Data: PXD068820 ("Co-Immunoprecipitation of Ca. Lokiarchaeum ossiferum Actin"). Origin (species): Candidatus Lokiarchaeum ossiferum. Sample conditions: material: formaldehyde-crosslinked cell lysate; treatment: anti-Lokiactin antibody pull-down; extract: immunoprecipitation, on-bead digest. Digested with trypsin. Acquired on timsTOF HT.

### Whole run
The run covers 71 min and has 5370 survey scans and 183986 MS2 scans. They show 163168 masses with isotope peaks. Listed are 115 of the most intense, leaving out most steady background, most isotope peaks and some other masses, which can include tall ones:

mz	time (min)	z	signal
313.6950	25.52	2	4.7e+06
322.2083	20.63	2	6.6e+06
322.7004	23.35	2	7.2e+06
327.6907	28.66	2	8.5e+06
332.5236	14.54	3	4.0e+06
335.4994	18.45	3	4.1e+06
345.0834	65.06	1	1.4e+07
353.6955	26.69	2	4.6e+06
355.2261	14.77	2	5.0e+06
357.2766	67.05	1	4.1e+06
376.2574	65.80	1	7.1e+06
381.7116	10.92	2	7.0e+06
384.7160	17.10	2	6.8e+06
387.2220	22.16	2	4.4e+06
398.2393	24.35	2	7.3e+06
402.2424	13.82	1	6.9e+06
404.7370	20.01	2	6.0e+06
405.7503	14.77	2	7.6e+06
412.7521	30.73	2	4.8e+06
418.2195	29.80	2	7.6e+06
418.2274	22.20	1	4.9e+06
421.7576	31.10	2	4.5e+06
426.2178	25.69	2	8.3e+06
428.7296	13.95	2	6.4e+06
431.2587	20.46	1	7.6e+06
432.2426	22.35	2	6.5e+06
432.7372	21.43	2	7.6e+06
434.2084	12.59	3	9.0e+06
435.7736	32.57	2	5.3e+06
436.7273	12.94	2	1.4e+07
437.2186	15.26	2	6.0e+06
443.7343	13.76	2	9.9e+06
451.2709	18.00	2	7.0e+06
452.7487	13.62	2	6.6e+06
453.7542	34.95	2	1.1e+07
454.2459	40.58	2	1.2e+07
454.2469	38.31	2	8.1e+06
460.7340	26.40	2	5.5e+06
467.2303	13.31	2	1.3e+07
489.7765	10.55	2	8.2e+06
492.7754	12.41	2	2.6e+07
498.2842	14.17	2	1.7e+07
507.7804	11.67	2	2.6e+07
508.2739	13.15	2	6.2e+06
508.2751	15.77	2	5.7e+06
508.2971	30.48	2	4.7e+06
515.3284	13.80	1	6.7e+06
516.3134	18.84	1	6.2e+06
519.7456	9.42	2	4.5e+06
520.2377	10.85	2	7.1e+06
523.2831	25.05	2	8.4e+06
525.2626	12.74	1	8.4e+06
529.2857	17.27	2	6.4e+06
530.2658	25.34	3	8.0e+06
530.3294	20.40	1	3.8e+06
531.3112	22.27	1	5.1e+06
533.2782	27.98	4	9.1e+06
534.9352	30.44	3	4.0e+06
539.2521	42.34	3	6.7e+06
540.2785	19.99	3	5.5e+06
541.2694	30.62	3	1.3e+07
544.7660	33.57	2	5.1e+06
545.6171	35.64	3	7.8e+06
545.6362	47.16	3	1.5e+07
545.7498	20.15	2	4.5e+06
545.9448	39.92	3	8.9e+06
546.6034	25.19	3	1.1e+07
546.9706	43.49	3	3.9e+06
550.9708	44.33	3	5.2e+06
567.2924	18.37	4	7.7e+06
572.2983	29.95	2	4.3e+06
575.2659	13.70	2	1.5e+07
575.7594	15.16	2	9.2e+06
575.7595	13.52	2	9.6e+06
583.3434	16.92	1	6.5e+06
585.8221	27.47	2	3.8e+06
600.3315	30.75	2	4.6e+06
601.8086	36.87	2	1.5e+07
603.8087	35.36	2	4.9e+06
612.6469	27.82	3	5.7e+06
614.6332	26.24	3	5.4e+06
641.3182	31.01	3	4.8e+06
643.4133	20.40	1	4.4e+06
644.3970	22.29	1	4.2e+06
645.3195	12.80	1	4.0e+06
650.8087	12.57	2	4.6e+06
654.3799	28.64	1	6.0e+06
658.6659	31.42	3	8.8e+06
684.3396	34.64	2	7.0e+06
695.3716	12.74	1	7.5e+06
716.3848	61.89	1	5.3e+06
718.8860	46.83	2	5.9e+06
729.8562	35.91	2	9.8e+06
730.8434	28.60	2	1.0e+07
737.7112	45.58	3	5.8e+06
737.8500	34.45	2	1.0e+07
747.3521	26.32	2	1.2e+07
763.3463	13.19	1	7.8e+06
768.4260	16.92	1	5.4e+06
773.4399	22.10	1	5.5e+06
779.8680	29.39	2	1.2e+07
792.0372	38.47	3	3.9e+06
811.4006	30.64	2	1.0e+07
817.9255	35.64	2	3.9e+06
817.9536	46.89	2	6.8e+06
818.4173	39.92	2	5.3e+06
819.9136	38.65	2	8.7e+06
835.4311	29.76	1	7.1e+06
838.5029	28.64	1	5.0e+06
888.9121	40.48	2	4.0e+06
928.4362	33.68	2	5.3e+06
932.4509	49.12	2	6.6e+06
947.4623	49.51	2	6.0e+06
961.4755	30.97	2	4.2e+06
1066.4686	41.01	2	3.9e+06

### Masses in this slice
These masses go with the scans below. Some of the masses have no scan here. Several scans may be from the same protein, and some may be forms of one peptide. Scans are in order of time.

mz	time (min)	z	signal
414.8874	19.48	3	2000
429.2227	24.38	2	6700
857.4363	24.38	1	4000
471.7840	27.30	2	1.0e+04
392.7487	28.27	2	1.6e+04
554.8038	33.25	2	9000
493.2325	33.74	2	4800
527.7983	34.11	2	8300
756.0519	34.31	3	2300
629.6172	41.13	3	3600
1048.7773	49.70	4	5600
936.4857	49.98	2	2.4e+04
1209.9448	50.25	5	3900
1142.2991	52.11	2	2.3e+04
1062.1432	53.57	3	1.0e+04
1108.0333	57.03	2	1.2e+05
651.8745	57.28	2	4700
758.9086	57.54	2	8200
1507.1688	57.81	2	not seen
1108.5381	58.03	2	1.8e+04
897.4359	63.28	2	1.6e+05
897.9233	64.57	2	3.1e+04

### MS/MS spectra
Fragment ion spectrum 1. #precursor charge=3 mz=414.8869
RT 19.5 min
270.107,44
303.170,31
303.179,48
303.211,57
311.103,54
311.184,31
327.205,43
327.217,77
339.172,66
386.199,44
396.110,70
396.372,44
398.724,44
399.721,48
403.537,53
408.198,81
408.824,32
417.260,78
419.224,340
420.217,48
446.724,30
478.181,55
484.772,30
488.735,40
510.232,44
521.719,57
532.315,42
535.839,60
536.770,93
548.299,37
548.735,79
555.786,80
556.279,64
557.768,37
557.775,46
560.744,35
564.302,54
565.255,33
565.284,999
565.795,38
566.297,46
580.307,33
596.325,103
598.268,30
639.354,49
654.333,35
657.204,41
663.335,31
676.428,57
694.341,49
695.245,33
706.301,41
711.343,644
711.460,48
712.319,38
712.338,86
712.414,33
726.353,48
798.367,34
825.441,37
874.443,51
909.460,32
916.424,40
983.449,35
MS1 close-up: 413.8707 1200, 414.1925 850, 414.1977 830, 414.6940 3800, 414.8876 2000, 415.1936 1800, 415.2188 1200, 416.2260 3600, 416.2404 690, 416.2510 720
Fragment matches:
y4: 419.224
y5: 532.315
y9: 916.424
y10(2+): 536.770
y11(2+): 565.284
b3: 327.217
b6: 596.325
b7: 711.343
y11-H2O(2+): 556.279
internal PGD: 270.107
internal GRP: 311.184
Candidates, best first:
  LGRPGDDISGQK: confident, 99%
Source protein: Coenzyme A disulfide reductase (NEF87_001659, A0ABY6HSD1)

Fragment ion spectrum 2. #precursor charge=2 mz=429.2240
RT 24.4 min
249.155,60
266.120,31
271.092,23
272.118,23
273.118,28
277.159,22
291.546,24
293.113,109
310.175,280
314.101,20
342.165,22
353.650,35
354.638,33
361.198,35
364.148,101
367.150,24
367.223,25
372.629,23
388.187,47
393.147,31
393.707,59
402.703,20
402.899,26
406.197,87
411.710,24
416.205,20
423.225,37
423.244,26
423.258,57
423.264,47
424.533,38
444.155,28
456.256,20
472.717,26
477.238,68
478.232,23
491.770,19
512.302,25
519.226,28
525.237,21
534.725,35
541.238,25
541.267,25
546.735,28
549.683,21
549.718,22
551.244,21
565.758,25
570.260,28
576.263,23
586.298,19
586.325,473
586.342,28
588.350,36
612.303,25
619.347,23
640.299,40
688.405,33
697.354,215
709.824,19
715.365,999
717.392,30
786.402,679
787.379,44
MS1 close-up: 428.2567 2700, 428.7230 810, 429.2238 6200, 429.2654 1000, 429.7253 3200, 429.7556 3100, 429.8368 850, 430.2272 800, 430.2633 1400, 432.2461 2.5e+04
Fragment matches:
y2: 310.175
y3: 423.258
y4: 586.325
y5: 715.365
y6: 786.402
y6(2+): 393.707
y5-H2O: 697.354
internal EY: 293.113
internal AEY: 364.148
internal EYI-H2O: 388.187
internal EYI: 406.197
Candidates, best first:
  AAEYIYK: confident, 99%
Source protein: HEAT repeat domain-containing protein (NEF87_004828, A0ABY6HYS8)

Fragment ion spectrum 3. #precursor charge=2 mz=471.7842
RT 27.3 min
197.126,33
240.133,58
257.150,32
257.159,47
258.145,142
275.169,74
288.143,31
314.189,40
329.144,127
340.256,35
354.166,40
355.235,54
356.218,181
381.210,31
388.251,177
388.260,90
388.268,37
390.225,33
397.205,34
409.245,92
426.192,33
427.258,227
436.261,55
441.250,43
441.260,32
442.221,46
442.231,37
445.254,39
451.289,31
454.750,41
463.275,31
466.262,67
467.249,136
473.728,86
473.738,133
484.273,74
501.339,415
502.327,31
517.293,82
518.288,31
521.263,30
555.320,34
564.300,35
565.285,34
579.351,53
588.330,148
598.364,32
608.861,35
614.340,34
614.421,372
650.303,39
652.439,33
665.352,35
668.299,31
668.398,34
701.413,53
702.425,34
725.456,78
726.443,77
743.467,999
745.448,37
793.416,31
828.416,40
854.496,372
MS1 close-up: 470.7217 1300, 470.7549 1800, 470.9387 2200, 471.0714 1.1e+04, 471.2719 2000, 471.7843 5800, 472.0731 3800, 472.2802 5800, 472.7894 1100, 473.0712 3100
Fragment matches:
y2: 275.169
y3: 388.251
y4: 501.339
y5: 614.421
y6: 743.467
y7(2+): 436.261
b3: 329.144
b4: 442.231
b5: 555.320
b6: 668.398
y2-H2O: 257.159
y2-NH3: 258.145
y6-H2O: 725.456
y6-NH3: 726.443
y7-NH3: 854.496
y7-H2O(2+): 427.258
prec-NH3(2+): 463.275
internal IIQ: 355.235
internal EII: 356.218
internal QEII: 484.273
Candidates, best first:
  AQEIIIQK: confident, 99%
Source protein: HEAT repeat domain-containing protein (NEF87_004828, A0ABY6HYS8)

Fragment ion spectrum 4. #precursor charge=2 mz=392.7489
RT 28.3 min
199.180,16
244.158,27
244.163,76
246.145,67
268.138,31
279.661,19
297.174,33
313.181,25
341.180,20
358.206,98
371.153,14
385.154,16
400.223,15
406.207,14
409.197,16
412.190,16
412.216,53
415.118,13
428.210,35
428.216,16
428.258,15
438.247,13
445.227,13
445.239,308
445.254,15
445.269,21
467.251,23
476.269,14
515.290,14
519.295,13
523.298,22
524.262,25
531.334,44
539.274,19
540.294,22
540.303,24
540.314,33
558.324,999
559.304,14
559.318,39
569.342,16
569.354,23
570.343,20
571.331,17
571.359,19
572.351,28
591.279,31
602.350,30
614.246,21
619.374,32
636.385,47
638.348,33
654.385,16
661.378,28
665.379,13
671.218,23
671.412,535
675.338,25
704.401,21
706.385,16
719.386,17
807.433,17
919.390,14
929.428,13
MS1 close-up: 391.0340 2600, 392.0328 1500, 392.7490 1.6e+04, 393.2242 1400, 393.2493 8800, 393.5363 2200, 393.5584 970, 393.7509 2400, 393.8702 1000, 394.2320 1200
Fragment matches:
y2: 244.163
y3: 358.206
y4: 445.239
y5: 558.324
y5(2+): 279.661
y6: 671.412
y3-NH3: 341.180
y4-NH3: 428.216
y5-H2O: 540.314
y6-NH3: 654.385
a2: 199.180
internal ISNP: 412.216
Candidates, best first:
  LLISNPK: confident, 98%
Source protein: HEAT repeat domain-containing protein (NEF87_004828, A0ABY6HYS8)

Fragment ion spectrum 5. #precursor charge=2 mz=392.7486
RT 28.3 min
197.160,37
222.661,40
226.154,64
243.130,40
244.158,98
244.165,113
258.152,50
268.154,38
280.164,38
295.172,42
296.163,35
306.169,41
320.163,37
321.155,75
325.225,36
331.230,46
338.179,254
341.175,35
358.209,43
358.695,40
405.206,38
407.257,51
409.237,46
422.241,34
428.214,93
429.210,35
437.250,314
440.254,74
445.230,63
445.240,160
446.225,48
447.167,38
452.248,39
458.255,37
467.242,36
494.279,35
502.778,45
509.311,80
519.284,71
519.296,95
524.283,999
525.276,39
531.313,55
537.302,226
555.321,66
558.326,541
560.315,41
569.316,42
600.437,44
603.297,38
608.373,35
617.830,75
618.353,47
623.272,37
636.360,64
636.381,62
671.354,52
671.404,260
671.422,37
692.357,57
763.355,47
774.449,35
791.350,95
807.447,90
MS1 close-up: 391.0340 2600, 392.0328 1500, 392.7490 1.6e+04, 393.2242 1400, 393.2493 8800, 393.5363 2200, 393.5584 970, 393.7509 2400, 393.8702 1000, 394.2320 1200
The same precursor as scan 4 and at about the same time. Recurring here: scan 4's y2, y3, y4, y5 and y6.
Fragment matches:
y2: 244.165
y3: 358.209
y4: 445.240
y5: 558.326
y6: 671.404
y2-H2O: 226.154
y4-NH3: 428.214
Candidates, best first:
  LLISNPK: confident, 98%
Source protein: HEAT repeat domain-containing protein (NEF87_004828, A0ABY6HYS8)

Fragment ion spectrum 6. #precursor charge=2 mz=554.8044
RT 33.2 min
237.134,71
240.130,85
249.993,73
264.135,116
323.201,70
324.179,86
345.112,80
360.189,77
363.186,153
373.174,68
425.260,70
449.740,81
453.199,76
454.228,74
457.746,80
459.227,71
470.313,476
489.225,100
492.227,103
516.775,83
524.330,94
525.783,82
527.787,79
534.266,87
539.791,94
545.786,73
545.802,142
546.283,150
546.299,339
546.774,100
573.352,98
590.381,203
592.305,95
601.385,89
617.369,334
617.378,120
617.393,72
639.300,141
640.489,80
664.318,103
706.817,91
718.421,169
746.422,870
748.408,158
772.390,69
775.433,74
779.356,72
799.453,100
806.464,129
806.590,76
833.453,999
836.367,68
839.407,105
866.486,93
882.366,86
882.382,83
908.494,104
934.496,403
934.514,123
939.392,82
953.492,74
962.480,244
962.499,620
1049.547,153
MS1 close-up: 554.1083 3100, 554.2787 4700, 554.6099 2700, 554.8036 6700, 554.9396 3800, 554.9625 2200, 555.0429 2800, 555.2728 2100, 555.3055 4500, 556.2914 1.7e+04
Fragment matches:
y3: 363.186
y4: 492.227
y5: 639.300
y7: 839.407
b4: 470.313
b5: 617.378
b6: 746.422
b7: 833.453
b8: 962.499
y8-H2O: 934.496
prec-H2O(2+): 545.802
prec-NH3(2+): 546.283
Candidates, best first:
  RLSLFESEK: confident, 99%
Source protein: HEAT repeat domain-containing protein (NEF87_004828, A0ABY6HYS8)

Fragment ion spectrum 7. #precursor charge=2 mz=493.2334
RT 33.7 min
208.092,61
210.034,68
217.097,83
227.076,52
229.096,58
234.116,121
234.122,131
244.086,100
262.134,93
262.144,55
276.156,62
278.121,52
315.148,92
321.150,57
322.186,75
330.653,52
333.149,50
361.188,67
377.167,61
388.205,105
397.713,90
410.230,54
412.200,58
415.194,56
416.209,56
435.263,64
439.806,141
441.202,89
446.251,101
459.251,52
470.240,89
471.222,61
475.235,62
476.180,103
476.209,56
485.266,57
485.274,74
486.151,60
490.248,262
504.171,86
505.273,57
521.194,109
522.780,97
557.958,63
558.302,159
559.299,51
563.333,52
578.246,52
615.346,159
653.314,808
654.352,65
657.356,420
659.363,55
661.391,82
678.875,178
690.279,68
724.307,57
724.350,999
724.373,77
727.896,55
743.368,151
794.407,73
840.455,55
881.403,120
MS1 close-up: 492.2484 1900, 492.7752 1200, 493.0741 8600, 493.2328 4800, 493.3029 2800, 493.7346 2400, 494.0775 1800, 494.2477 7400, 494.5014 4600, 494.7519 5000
Fragment matches:
y2: 262.144
y3: 377.167
y4: 490.248
y5: 653.314
y6: 724.350
b3: 333.149
b3-H2O: 315.148
a2: 234.122
Candidates, best first:
  NFAYLDDK: confident, 99%
Source protein: HEAT repeat domain-containing protein (NEF87_004828, A0ABY6HYS8)

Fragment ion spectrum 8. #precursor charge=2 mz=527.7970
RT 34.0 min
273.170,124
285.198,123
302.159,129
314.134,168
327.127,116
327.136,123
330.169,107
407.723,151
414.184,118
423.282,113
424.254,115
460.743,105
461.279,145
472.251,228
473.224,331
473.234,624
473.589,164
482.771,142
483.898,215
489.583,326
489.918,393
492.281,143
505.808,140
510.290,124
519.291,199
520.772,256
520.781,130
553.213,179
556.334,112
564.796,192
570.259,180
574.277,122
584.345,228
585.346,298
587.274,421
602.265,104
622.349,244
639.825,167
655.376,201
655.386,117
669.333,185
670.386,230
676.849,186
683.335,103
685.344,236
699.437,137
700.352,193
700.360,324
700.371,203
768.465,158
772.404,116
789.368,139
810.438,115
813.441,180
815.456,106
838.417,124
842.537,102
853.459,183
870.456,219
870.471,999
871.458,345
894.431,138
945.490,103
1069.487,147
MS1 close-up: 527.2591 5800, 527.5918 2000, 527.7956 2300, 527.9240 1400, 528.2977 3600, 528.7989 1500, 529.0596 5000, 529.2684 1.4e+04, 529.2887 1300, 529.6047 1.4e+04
Fragment matches:
y4: 473.234
y5: 587.274
y6: 700.360
y7: 813.441
y8: 870.471
y9(2+): 492.281
y5-NH3: 570.259
y6-NH3: 683.335
prec-NH3(2+): 519.291
internal PND: 327.127
Candidates, best first:
  AIGLINPNDK: confident, 99%
Source protein: HEAT repeat domain-containing protein (NEF87_004828, A0ABY6HYS8)

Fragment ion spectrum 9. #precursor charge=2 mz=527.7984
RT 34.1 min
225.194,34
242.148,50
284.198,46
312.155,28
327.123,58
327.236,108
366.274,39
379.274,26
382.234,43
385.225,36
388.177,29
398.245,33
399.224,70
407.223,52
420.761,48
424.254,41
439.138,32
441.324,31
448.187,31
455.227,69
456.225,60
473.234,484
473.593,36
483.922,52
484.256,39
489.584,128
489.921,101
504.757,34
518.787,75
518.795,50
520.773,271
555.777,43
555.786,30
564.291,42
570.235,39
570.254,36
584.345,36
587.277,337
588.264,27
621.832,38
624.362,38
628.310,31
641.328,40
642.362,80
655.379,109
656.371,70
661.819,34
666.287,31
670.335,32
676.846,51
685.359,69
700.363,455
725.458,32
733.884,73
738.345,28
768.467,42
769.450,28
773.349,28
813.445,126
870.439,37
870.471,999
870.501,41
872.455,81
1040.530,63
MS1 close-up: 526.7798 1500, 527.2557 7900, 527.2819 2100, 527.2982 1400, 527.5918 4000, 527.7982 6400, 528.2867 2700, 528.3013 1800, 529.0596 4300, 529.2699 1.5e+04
The same precursor as scan 8 and at about the same time. Shared peaks include that scan's y4, y5, y6, y7 and y8.
Fragment matches:
y4: 473.234
y5: 587.277
y6: 700.363
y7: 813.445
y7(2+): 407.223
y8: 870.471
b3: 242.148
y4-H2O: 455.227
y5-NH3: 570.254
prec-H2O(2+): 518.795
internal IGL: 284.198
Candidates, best first:
  AIGLINPNDK: confident, 99%
Source protein: HEAT repeat domain-containing protein (NEF87_004828, A0ABY6HYS8)

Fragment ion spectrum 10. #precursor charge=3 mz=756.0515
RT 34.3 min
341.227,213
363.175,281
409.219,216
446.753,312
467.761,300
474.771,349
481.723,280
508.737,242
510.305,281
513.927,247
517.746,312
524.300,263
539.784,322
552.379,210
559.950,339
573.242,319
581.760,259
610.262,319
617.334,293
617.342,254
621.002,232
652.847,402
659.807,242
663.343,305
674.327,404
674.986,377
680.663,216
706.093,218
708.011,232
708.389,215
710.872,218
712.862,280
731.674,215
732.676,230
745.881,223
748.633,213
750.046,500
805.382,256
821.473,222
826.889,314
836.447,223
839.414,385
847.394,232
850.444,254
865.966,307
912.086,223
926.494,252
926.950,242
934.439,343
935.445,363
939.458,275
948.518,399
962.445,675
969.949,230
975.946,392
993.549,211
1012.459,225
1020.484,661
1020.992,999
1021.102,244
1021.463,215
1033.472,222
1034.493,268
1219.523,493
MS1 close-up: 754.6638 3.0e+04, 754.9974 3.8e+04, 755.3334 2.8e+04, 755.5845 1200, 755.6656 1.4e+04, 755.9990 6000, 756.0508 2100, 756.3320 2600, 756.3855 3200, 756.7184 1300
Fragment matches:
y9: 962.445
y9(2+): 481.723
y10: 1033.472
y11(2+): 581.760
y12: 1219.523
y13(2+): 659.807
y18(2+): 934.439
y19(2+): 969.949
y20(2+): 1020.484
b9: 948.518
b9(2+): 474.771
b10(2+): 524.300
b12(2+): 617.334
b13(2+): 652.847
b19(2+): 939.458
y10-NH3(2+): 508.737
y11-NH3(2+): 573.242
b8-H2O(2+): 409.219
prec-H2O(3+): 750.046
y20(2+) iso1: 1020.992
Candidates, best first:
  ILTANGHQIVGEADSANEGIEK: fairly confident, 90%
Source protein: Chemotaxis protein CheY (NEF87_000398, A0ABY6HKS8)

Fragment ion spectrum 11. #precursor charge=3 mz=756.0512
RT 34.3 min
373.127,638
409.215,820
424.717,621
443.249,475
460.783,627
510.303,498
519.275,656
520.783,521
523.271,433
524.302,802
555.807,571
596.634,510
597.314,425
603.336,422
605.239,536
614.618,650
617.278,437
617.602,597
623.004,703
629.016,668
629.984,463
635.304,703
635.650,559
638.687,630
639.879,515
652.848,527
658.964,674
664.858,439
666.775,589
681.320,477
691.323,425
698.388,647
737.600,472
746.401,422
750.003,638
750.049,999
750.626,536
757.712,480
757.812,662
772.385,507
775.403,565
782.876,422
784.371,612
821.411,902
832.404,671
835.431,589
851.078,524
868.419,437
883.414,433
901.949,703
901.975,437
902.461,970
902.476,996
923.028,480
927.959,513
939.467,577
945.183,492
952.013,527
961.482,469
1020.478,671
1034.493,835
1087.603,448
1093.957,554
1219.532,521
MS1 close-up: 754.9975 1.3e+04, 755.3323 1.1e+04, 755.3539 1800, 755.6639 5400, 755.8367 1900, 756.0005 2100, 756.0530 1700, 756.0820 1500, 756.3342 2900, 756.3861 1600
Same precursor as scan 10 and at about the same time. Shared peaks include that scan's b10(2+), b13(2+), b19(2+), y12 and y20(2+).
Fragment matches:
y12: 1219.532
y20(2+): 1020.478
b8: 835.431
b10(2+): 524.302
b13(2+): 652.848
b19(2+): 939.467
y17-H2O(2+): 868.419
b8-H2O(2+): 409.215
b11-NH3: 1087.603
b18-H2O(2+): 901.949
prec-H2O(3+): 750.049
Candidates, best first:
  ILTANGHQIVGEADSANEGIEK: tentative, 60%
Source protein: Chemotaxis protein CheY (NEF87_000398, A0ABY6HKS8), if the peptide is right

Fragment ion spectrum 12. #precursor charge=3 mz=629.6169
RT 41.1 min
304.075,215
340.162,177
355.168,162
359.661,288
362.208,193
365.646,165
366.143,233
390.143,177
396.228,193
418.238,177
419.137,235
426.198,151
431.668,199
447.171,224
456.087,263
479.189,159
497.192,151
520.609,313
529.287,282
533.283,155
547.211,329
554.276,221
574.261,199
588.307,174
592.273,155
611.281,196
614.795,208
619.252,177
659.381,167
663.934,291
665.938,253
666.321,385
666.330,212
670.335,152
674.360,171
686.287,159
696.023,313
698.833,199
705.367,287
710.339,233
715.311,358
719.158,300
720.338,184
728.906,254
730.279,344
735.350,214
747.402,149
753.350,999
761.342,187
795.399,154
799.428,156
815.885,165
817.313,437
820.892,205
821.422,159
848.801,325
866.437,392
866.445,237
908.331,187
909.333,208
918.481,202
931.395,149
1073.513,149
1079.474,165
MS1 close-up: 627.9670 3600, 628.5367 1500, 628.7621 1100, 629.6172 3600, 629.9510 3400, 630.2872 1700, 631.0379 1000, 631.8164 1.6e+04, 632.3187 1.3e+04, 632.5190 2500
Fragment matches:
y3: 362.208
y6: 666.321
y7: 753.350
y8: 866.437
b4: 390.143
b7: 619.252
b9: 908.331
y5-NH3: 592.273
y7-H2O: 735.350
b8-H2O: 730.279
b9 iso1: 909.333
Candidates, best first:
  SC[Carbamidomethyl]AAAGTEC[Carbamidomethyl]LISGW[Trp->Kynurenin]GNTK: doubtful, 30%
Source protein: Trypsin (P00761, Sus scrofa), a common contaminant, if the peptide is right

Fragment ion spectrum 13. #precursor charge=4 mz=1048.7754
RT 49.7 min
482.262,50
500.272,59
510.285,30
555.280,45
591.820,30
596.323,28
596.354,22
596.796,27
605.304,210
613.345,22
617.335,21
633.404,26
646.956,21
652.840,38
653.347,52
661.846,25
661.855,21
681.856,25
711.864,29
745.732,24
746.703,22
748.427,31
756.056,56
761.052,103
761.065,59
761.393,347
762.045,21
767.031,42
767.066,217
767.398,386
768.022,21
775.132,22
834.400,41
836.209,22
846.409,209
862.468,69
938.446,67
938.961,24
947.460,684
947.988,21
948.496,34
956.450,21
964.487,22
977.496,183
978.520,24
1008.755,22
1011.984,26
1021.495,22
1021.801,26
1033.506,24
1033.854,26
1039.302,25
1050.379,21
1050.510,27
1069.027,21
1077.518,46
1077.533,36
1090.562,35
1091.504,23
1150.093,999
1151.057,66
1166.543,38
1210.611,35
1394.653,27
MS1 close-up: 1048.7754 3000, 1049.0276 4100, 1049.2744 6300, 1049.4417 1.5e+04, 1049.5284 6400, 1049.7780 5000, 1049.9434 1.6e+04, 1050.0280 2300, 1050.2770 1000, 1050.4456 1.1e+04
Fragment matches:
y5: 633.404
y6: 748.427
y7: 862.468
y8: 977.496
y9: 1090.562
y10(2+): 596.323
y11(2+): 653.347
y12(2+): 681.856
y20(2+): 1150.093
y20(3+): 767.066
b17(2+): 947.460
b17-NH3(2+): 938.961
y20(3+) iso1: 767.398
Candidates, best first:
  HNIDVLEGNEQFINAAKIITHPNFNGNTLDNDIM[Oxidation]LIK: leaning, 75%
Source protein: Trypsin (P00761, Sus scrofa), a common contaminant, if the peptide is right

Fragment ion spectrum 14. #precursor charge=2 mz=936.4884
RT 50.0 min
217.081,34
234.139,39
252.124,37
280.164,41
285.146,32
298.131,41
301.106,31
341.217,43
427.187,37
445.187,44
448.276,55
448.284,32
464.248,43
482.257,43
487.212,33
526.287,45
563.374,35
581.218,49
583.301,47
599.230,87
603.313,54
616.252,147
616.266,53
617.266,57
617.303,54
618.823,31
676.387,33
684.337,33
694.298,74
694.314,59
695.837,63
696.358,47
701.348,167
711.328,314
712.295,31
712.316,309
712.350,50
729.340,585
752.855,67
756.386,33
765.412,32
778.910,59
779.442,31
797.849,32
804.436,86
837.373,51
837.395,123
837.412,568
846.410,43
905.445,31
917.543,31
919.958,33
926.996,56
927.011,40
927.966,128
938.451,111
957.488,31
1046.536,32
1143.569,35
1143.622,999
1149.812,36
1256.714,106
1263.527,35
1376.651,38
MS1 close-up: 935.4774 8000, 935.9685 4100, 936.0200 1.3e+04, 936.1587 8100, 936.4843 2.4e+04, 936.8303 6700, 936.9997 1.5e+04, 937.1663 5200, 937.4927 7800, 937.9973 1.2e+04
Fragment matches:
y4: 448.276
y6: 676.387
y7: 804.436
y10: 1143.622
y11: 1256.714
y14(2+): 778.910
b2: 217.081
b4: 445.187
b6: 616.252
b7: 729.340
b4-H2O: 427.187
b6-NH3: 599.230
b7-H2O: 711.328
b7-NH3: 712.316
a7: 701.348
prec-NH3(2+): 927.966
internal PEIQDI: 696.358
Candidates, best first:
  ESVEGNIPEIQDISTLK: confident, 99%
Source protein: HEAT repeat domain-containing protein (NEF87_004828, A0ABY6HYS8)

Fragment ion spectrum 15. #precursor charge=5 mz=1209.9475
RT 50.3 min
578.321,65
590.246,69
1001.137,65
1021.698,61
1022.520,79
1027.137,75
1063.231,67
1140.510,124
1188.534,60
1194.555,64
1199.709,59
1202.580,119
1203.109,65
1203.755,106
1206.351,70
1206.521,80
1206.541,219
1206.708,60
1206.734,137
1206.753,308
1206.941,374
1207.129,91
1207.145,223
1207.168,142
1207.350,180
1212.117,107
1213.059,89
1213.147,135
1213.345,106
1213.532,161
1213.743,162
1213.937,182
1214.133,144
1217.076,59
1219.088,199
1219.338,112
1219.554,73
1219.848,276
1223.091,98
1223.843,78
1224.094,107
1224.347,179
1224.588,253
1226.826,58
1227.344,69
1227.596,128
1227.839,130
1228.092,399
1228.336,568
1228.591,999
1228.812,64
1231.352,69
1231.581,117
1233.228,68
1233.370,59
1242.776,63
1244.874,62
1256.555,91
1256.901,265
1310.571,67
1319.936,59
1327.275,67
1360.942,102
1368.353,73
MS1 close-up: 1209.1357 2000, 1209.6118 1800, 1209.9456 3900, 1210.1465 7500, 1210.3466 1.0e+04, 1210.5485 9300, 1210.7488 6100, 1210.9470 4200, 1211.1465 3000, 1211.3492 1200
Fragment matches: no assignments
Candidates, best first: unassigned

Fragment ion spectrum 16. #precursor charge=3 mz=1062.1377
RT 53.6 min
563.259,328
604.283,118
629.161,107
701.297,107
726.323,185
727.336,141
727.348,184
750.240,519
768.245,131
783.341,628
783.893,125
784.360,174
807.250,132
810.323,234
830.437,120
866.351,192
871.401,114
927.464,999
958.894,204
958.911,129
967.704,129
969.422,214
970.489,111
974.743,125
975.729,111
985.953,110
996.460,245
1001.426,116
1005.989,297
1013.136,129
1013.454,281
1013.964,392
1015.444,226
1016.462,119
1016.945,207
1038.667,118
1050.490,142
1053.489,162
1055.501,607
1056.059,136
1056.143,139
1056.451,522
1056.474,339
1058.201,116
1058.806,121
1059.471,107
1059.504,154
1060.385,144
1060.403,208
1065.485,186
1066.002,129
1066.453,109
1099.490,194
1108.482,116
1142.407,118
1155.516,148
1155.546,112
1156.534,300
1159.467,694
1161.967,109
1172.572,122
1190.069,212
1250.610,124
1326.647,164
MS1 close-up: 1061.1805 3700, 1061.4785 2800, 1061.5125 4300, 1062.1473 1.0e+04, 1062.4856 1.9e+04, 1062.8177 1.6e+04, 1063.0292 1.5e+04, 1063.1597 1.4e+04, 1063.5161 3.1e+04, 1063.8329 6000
Fragment matches:
y5: 563.259
y6: 726.323
y7: 783.341
y8: 969.422
y9: 1056.451
y10: 1155.516
y13(2+): 727.348
y14(2+): 783.893
y18(2+): 1013.454
b7: 750.240
b8: 807.250
b11: 1060.403
b12: 1159.467
y11-H2O: 1250.610
prec-H2O(3+): 1056.143
y18(2+) iso1: 1013.964
prec-H2O(3+) iso1: 1056.474
Candidates, best first:
  DSC[Carbamidomethyl]QGDSGGPVVC[Carbamidomethyl]NGQLQGIVSWGYGC[Carbamidomethyl]AQK: fairly confident, 90%
Source protein: Trypsin (P00761, Sus scrofa), a common contaminant

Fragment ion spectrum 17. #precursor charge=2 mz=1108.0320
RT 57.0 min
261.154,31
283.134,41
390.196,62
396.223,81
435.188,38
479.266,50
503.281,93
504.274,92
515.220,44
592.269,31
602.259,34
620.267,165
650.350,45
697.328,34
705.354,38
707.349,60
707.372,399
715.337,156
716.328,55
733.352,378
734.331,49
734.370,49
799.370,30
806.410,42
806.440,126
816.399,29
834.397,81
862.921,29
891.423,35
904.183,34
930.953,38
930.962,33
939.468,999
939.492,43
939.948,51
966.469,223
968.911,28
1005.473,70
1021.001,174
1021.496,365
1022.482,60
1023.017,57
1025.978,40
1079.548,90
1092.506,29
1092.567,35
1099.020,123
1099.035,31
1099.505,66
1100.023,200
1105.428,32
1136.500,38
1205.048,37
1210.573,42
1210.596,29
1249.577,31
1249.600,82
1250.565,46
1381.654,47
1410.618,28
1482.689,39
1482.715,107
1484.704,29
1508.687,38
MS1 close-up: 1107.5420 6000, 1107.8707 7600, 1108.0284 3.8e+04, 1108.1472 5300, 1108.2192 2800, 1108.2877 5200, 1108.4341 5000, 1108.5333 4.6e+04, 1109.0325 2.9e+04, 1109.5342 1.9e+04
Fragment matches:
y3: 261.154
y4: 390.196
y5: 503.281
y6: 650.350
y7: 707.372
y8: 806.440
y9: 966.469
y10: 1079.548
y11: 1210.596
y13: 1381.654
y14: 1482.715
y18(2+): 939.468
y19(2+): 1021.001
b4: 435.188
b6: 620.267
b7: 733.352
b8: 834.397
b9: 891.423
b10: 1005.473
b11: 1136.500
b12: 1249.577
b14: 1508.687
y18-NH3(2+): 930.953
b6-H2O: 602.259
b7-H2O: 715.337
b7-NH3: 716.328
b8-H2O: 816.399
a6: 592.269
a7: 705.354
prec-H2O(2+): 1099.020
prec-NH3(2+): 1099.505
internal PGQI: 396.223
y19(2+) iso1: 1021.496
Candidates, best first:
  SSYPGQITGNMIC[Carbamidomethyl]VGFLEGGK: confident, 99%
Source protein: Trypsin (P00761, Sus scrofa), a common contaminant

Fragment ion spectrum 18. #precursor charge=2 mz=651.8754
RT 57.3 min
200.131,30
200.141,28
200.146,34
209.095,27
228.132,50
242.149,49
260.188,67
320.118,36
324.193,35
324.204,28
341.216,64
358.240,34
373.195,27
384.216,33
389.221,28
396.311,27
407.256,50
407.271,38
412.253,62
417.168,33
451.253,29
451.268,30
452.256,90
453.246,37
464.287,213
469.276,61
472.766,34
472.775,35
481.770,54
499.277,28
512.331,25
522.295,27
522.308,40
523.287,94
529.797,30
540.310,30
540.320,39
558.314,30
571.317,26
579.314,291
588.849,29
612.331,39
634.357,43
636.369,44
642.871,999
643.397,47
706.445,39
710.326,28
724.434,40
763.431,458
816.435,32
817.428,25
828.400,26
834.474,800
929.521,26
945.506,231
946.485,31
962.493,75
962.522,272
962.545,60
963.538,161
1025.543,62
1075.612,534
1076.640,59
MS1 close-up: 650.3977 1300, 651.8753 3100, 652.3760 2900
Fragment matches:
y3: 407.271
y4: 464.287
y5: 579.314
y7: 763.431
y8: 834.474
y9: 962.522
y9(2+): 481.770
y10: 1075.612
b2: 228.132
b3: 341.216
b4: 469.276
b5: 540.310
b7: 724.434
y9-NH3: 945.506
y9-H2O(2+): 472.766
y10-NH3(2+): 529.797
b3-NH3: 324.193
b4-H2O: 451.268
b4-NH3: 452.256
b5-H2O: 522.308
b5-NH3: 523.287
b6-NH3: 636.369
b10-H2O: 1025.543
a2: 200.141
prec-H2O(2+): 642.871
internal LQ: 242.149
internal VLQA: 412.253
Candidates, best first:
  QVLQALADGFLK: confident, 99%
Source protein: HEAT repeat domain-containing protein (NEF87_004828, A0ABY6HYS8)

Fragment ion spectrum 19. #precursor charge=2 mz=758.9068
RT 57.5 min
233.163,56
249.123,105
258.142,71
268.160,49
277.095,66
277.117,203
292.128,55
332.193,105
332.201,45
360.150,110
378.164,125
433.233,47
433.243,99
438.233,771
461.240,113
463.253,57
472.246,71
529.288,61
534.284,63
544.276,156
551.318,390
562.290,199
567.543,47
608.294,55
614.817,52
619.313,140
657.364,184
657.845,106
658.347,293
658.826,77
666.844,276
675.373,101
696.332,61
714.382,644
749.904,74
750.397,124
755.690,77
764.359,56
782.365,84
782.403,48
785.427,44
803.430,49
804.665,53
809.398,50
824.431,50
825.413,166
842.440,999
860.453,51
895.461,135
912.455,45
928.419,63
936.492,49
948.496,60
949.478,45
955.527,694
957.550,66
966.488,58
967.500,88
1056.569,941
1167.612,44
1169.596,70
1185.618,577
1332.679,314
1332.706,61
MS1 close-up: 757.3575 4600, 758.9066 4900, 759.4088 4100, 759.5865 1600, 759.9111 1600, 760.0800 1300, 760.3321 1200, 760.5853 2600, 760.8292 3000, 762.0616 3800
Fragment matches:
y3: 438.233
y4: 551.318
y5: 714.382
y6: 842.440
y7: 955.527
y8: 1056.569
y9: 1185.618
y10: 1332.679
y10(2+): 666.844
b3: 332.193
b4: 461.240
b5: 562.290
b6: 675.373
b7: 803.430
b8: 966.488
y2-NH3: 258.142
y4-NH3: 534.284
y6-NH3: 825.413
y9-H2O: 1167.612
y10-H2O(2+): 657.845
b5-H2O: 544.276
b6-H2O: 657.364
b7-H2O: 785.427
b8-H2O: 948.496
b8-NH3: 949.478
a4: 433.243
prec-H2O(2+): 749.904
prec-NH3(2+): 750.397
internal FE-CO: 249.123
internal FE: 277.117
internal QY: 292.128
internal FET: 378.164
Candidates, best first:
  ALFETLQYLYQK: confident, 99%
Source protein: HEAT repeat domain-containing protein (NEF87_004828, A0ABY6HYS8)

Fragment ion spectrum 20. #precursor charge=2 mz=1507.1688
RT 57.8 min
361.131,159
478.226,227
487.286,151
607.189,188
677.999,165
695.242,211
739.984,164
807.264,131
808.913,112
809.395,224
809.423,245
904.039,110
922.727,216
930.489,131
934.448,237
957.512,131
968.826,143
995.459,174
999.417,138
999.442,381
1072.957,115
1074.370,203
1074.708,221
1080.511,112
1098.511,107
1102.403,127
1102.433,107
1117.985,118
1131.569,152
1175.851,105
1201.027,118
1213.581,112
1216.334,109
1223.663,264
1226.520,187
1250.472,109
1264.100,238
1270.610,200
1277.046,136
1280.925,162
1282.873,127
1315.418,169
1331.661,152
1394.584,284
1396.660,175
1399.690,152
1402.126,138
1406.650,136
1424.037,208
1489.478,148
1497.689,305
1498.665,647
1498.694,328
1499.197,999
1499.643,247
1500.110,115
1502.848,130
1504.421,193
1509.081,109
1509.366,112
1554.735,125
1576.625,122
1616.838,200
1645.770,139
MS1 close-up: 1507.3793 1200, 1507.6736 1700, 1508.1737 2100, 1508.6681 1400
Fragment matches:
y9: 999.442
y10: 1098.511
b9: 807.264
prec-NH3(2+): 1498.665
Candidates, best first:
  DSCQGDSGGPVVCNGQLQGIVSWGYGCAQK: tentative, 60%
Source protein: Trypsin (P00761, Sus scrofa), a common contaminant, if the peptide is right

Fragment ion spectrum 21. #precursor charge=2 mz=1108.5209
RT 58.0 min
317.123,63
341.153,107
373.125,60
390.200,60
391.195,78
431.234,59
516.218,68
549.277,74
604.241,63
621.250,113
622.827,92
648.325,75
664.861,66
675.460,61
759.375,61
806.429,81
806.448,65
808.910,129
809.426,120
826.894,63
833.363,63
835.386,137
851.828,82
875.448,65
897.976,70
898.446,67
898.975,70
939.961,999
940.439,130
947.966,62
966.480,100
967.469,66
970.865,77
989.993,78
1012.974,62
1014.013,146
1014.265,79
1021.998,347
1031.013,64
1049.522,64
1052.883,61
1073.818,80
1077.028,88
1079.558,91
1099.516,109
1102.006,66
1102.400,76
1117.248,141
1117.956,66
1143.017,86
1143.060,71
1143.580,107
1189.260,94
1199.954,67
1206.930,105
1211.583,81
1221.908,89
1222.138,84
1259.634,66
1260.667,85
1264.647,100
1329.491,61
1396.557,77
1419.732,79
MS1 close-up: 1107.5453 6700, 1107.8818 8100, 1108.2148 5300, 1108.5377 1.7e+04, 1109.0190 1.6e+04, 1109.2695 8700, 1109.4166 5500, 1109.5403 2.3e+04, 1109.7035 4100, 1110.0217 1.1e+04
Relative to scan 17, this peptide measures about 0.98 Da heavier. Shared peaks include scan 17's y4, y8, y9 and y10. Shifted by that mass, divided by the ion's charge: that scan's b6 to 621.250, b8 to 835.386, y18(2+) to 939.961.
Fragment matches:
y4: 390.200
y8: 806.448
y9: 966.480
y10: 1079.558
y18(2+): 939.961
b6: 621.250
b8: 835.386
y19-NH3(2+): 1012.974
prec-H2O(2+): 1099.516
Candidates, best first:
  SSYPGQ[Deamidated]ITGNMIC[Carbamidomethyl]VGFLEGGK: leaning, 70%
Source protein: Trypsin (P00761, Sus scrofa), a common contaminant, if the peptide is right

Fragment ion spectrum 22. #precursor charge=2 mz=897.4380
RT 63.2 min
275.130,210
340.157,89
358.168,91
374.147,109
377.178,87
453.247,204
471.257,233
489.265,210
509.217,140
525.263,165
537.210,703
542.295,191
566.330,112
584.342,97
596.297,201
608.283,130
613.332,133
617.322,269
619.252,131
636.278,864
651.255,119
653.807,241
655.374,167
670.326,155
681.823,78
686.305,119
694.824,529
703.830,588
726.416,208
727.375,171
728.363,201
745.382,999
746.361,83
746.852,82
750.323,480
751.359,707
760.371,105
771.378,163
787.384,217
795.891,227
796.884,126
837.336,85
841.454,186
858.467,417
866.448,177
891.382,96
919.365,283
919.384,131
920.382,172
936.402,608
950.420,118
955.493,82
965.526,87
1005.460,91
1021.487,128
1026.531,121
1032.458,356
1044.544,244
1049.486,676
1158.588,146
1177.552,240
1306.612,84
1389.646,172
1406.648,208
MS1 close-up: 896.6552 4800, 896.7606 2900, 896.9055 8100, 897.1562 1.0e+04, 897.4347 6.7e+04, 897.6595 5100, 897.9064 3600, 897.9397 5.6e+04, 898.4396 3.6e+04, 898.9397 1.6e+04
Fragment matches:
y5: 489.265
y6: 617.322
y7: 745.382
y8: 858.467
y9: 1044.544
y10: 1158.588
b3: 374.147
b4: 537.210
b5: 636.278
b6: 750.323
b7: 936.402
b8: 1049.486
b9: 1177.552
b11: 1406.648
y5-H2O: 471.257
y7-H2O: 727.375
y7-NH3: 728.363
y9-H2O: 1026.531
b5-NH3: 619.252
b8-NH3: 1032.458
a4: 509.217
a5: 608.283
a8: 1021.487
internal NYV: 377.178
Candidates, best first:
  VC[Carbamidomethyl]NYVNWIQQTIAAN: confident, 99%
Source protein: Trypsin (P00761, Sus scrofa), a common contaminant

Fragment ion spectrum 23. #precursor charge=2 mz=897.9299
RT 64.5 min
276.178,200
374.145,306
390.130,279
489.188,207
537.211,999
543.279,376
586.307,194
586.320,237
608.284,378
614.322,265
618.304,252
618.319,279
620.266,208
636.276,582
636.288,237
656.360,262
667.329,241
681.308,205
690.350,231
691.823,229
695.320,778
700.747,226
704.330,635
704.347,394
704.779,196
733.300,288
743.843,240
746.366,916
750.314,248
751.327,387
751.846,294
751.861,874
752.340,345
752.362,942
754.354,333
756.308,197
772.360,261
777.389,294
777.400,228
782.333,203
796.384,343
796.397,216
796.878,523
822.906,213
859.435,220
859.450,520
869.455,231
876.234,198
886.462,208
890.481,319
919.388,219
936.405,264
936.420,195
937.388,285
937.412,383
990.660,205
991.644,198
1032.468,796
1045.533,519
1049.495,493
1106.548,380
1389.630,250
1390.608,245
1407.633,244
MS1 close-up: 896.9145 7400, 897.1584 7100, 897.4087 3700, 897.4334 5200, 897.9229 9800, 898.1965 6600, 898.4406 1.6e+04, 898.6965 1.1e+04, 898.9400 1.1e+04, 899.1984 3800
Relative to scan 22, this peptide measures about 0.98 Da heavier. Recurring here: that scan's b3, b4, b5, b6, b7 and b8. Moved by the same mass: that scan's b11 to 1407.633, y6 to 618.304, y7 to 746.366, y8 to 859.450, y9 to 1045.533.
Fragment matches:
y6: 618.304
y7: 746.366
y8: 859.450
y9: 1045.533
b3: 374.145
b4: 537.211
b5: 636.276
b6: 750.314
b7: 936.405
b8: 1049.495
b11: 1407.633
b6-NH3: 733.300
b7-NH3: 919.388
b8-NH3: 1032.468
b11-H2O: 1389.630
b11-NH3: 1390.608
a5: 608.284
Candidates, best first:
  VC[Carbamidomethyl]NYVNWIQQ[Deamidated]TIAAN: tentative, 60%
  VC[Carbamidomethyl]NYVNWIQ[Deamidated]QTIAAN: doubtful, 30%
Too few site-determining ions to place the modification firmly.
Source protein: Trypsin (P00761, Sus scrofa), a common contaminant

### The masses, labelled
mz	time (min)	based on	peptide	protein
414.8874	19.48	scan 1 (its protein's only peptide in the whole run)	LGRPGDDISGQK	Coenzyme A disulfide reductase (A0ABY6HSD1) (rests on one peptide)
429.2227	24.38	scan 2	AAEYIYK	HEAT repeat domain-containing protein (A0ABY6HYS8)
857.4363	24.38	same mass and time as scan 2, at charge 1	AAEYIYK	HEAT repeat domain-containing protein (A0ABY6HYS8)
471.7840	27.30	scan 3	AQEIIIQK	HEAT repeat domain-containing protein (A0ABY6HYS8)
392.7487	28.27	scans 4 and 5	LLISNPK	HEAT repeat domain-containing protein (A0ABY6HYS8)
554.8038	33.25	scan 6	RLSLFESEK	HEAT repeat domain-containing protein (A0ABY6HYS8)
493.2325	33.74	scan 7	NFAYLDDK	HEAT repeat domain-containing protein (A0ABY6HYS8)
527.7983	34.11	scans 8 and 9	AIGLINPNDK	HEAT repeat domain-containing protein (A0ABY6HYS8)
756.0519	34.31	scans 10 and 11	ILTANGHQIVGEADSANEGIEK	Chemotaxis protein CheY (A0ABY6HKS8)
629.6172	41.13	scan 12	SC[Carbamidomethyl]AAAGTEC[Carbamidomethyl]LISGW[Trp->Kynurenin]GNTK (only a guess)	Trypsin (P00761) of Sus scrofa, a contaminant, if the peptide is right
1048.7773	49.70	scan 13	HNIDVLEGNEQFINAAKIITHPNFNGNTLDNDIM[Oxidation]LIK (uncertain)	Trypsin (P00761) of Sus scrofa, a contaminant, if the peptide is right
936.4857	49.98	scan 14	ESVEGNIPEIQDISTLK	HEAT repeat domain-containing protein (A0ABY6HYS8)
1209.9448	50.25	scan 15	unassigned	-
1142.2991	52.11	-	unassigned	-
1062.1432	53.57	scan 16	DSC[Carbamidomethyl]QGDSGGPVVC[Carbamidomethyl]NGQLQGIVSWGYGC[Carbamidomethyl]AQK	Trypsin (P00761) of Sus scrofa, a contaminant
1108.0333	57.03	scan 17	SSYPGQITGNMIC[Carbamidomethyl]VGFLEGGK	Trypsin (P00761) of Sus scrofa, a contaminant
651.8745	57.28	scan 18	QVLQALADGFLK	HEAT repeat domain-containing protein (A0ABY6HYS8)
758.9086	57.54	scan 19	ALFETLQYLYQK	HEAT repeat domain-containing protein (A0ABY6HYS8)
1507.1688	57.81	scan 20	DSCQGDSGGPVVCNGQLQGIVSWGYGCAQK (uncertain)	Trypsin (P00761) of Sus scrofa, a contaminant, if the peptide is right
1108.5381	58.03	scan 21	SSYPGQ[Deamidated]ITGNMIC[Carbamidomethyl]VGFLEGGK (uncertain)	Trypsin (P00761) of Sus scrofa, a contaminant, if the peptide is right
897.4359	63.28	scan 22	VC[Carbamidomethyl]NYVNWIQQTIAAN	Trypsin (P00761) of Sus scrofa, a contaminant
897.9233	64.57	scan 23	VC[Carbamidomethyl]NYVNWIQQ[Deamidated]TIAAN (site uncertain)	Trypsin (P00761) of Sus scrofa, a contaminant

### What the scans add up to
- Scans 2, 3, 4, 5, 6, 7, 8, 9, 14, 18 and 19: 9 peptides of HEAT repeat domain-containing protein (NEF87_004828, A0ABY6HYS8). These scans cover residues 5-28, 92-98, 101-125, 155-166 and 215-236 of its 258 residues.
- Scans 16, 17, 22 and 23: 3 peptides of Trypsin (P00761, Sus scrofa), a common contaminant. These scans cover residues 158-208 and 217-231 of its 231 residues. Scans 12, 13, 20 and 21 may belong here too.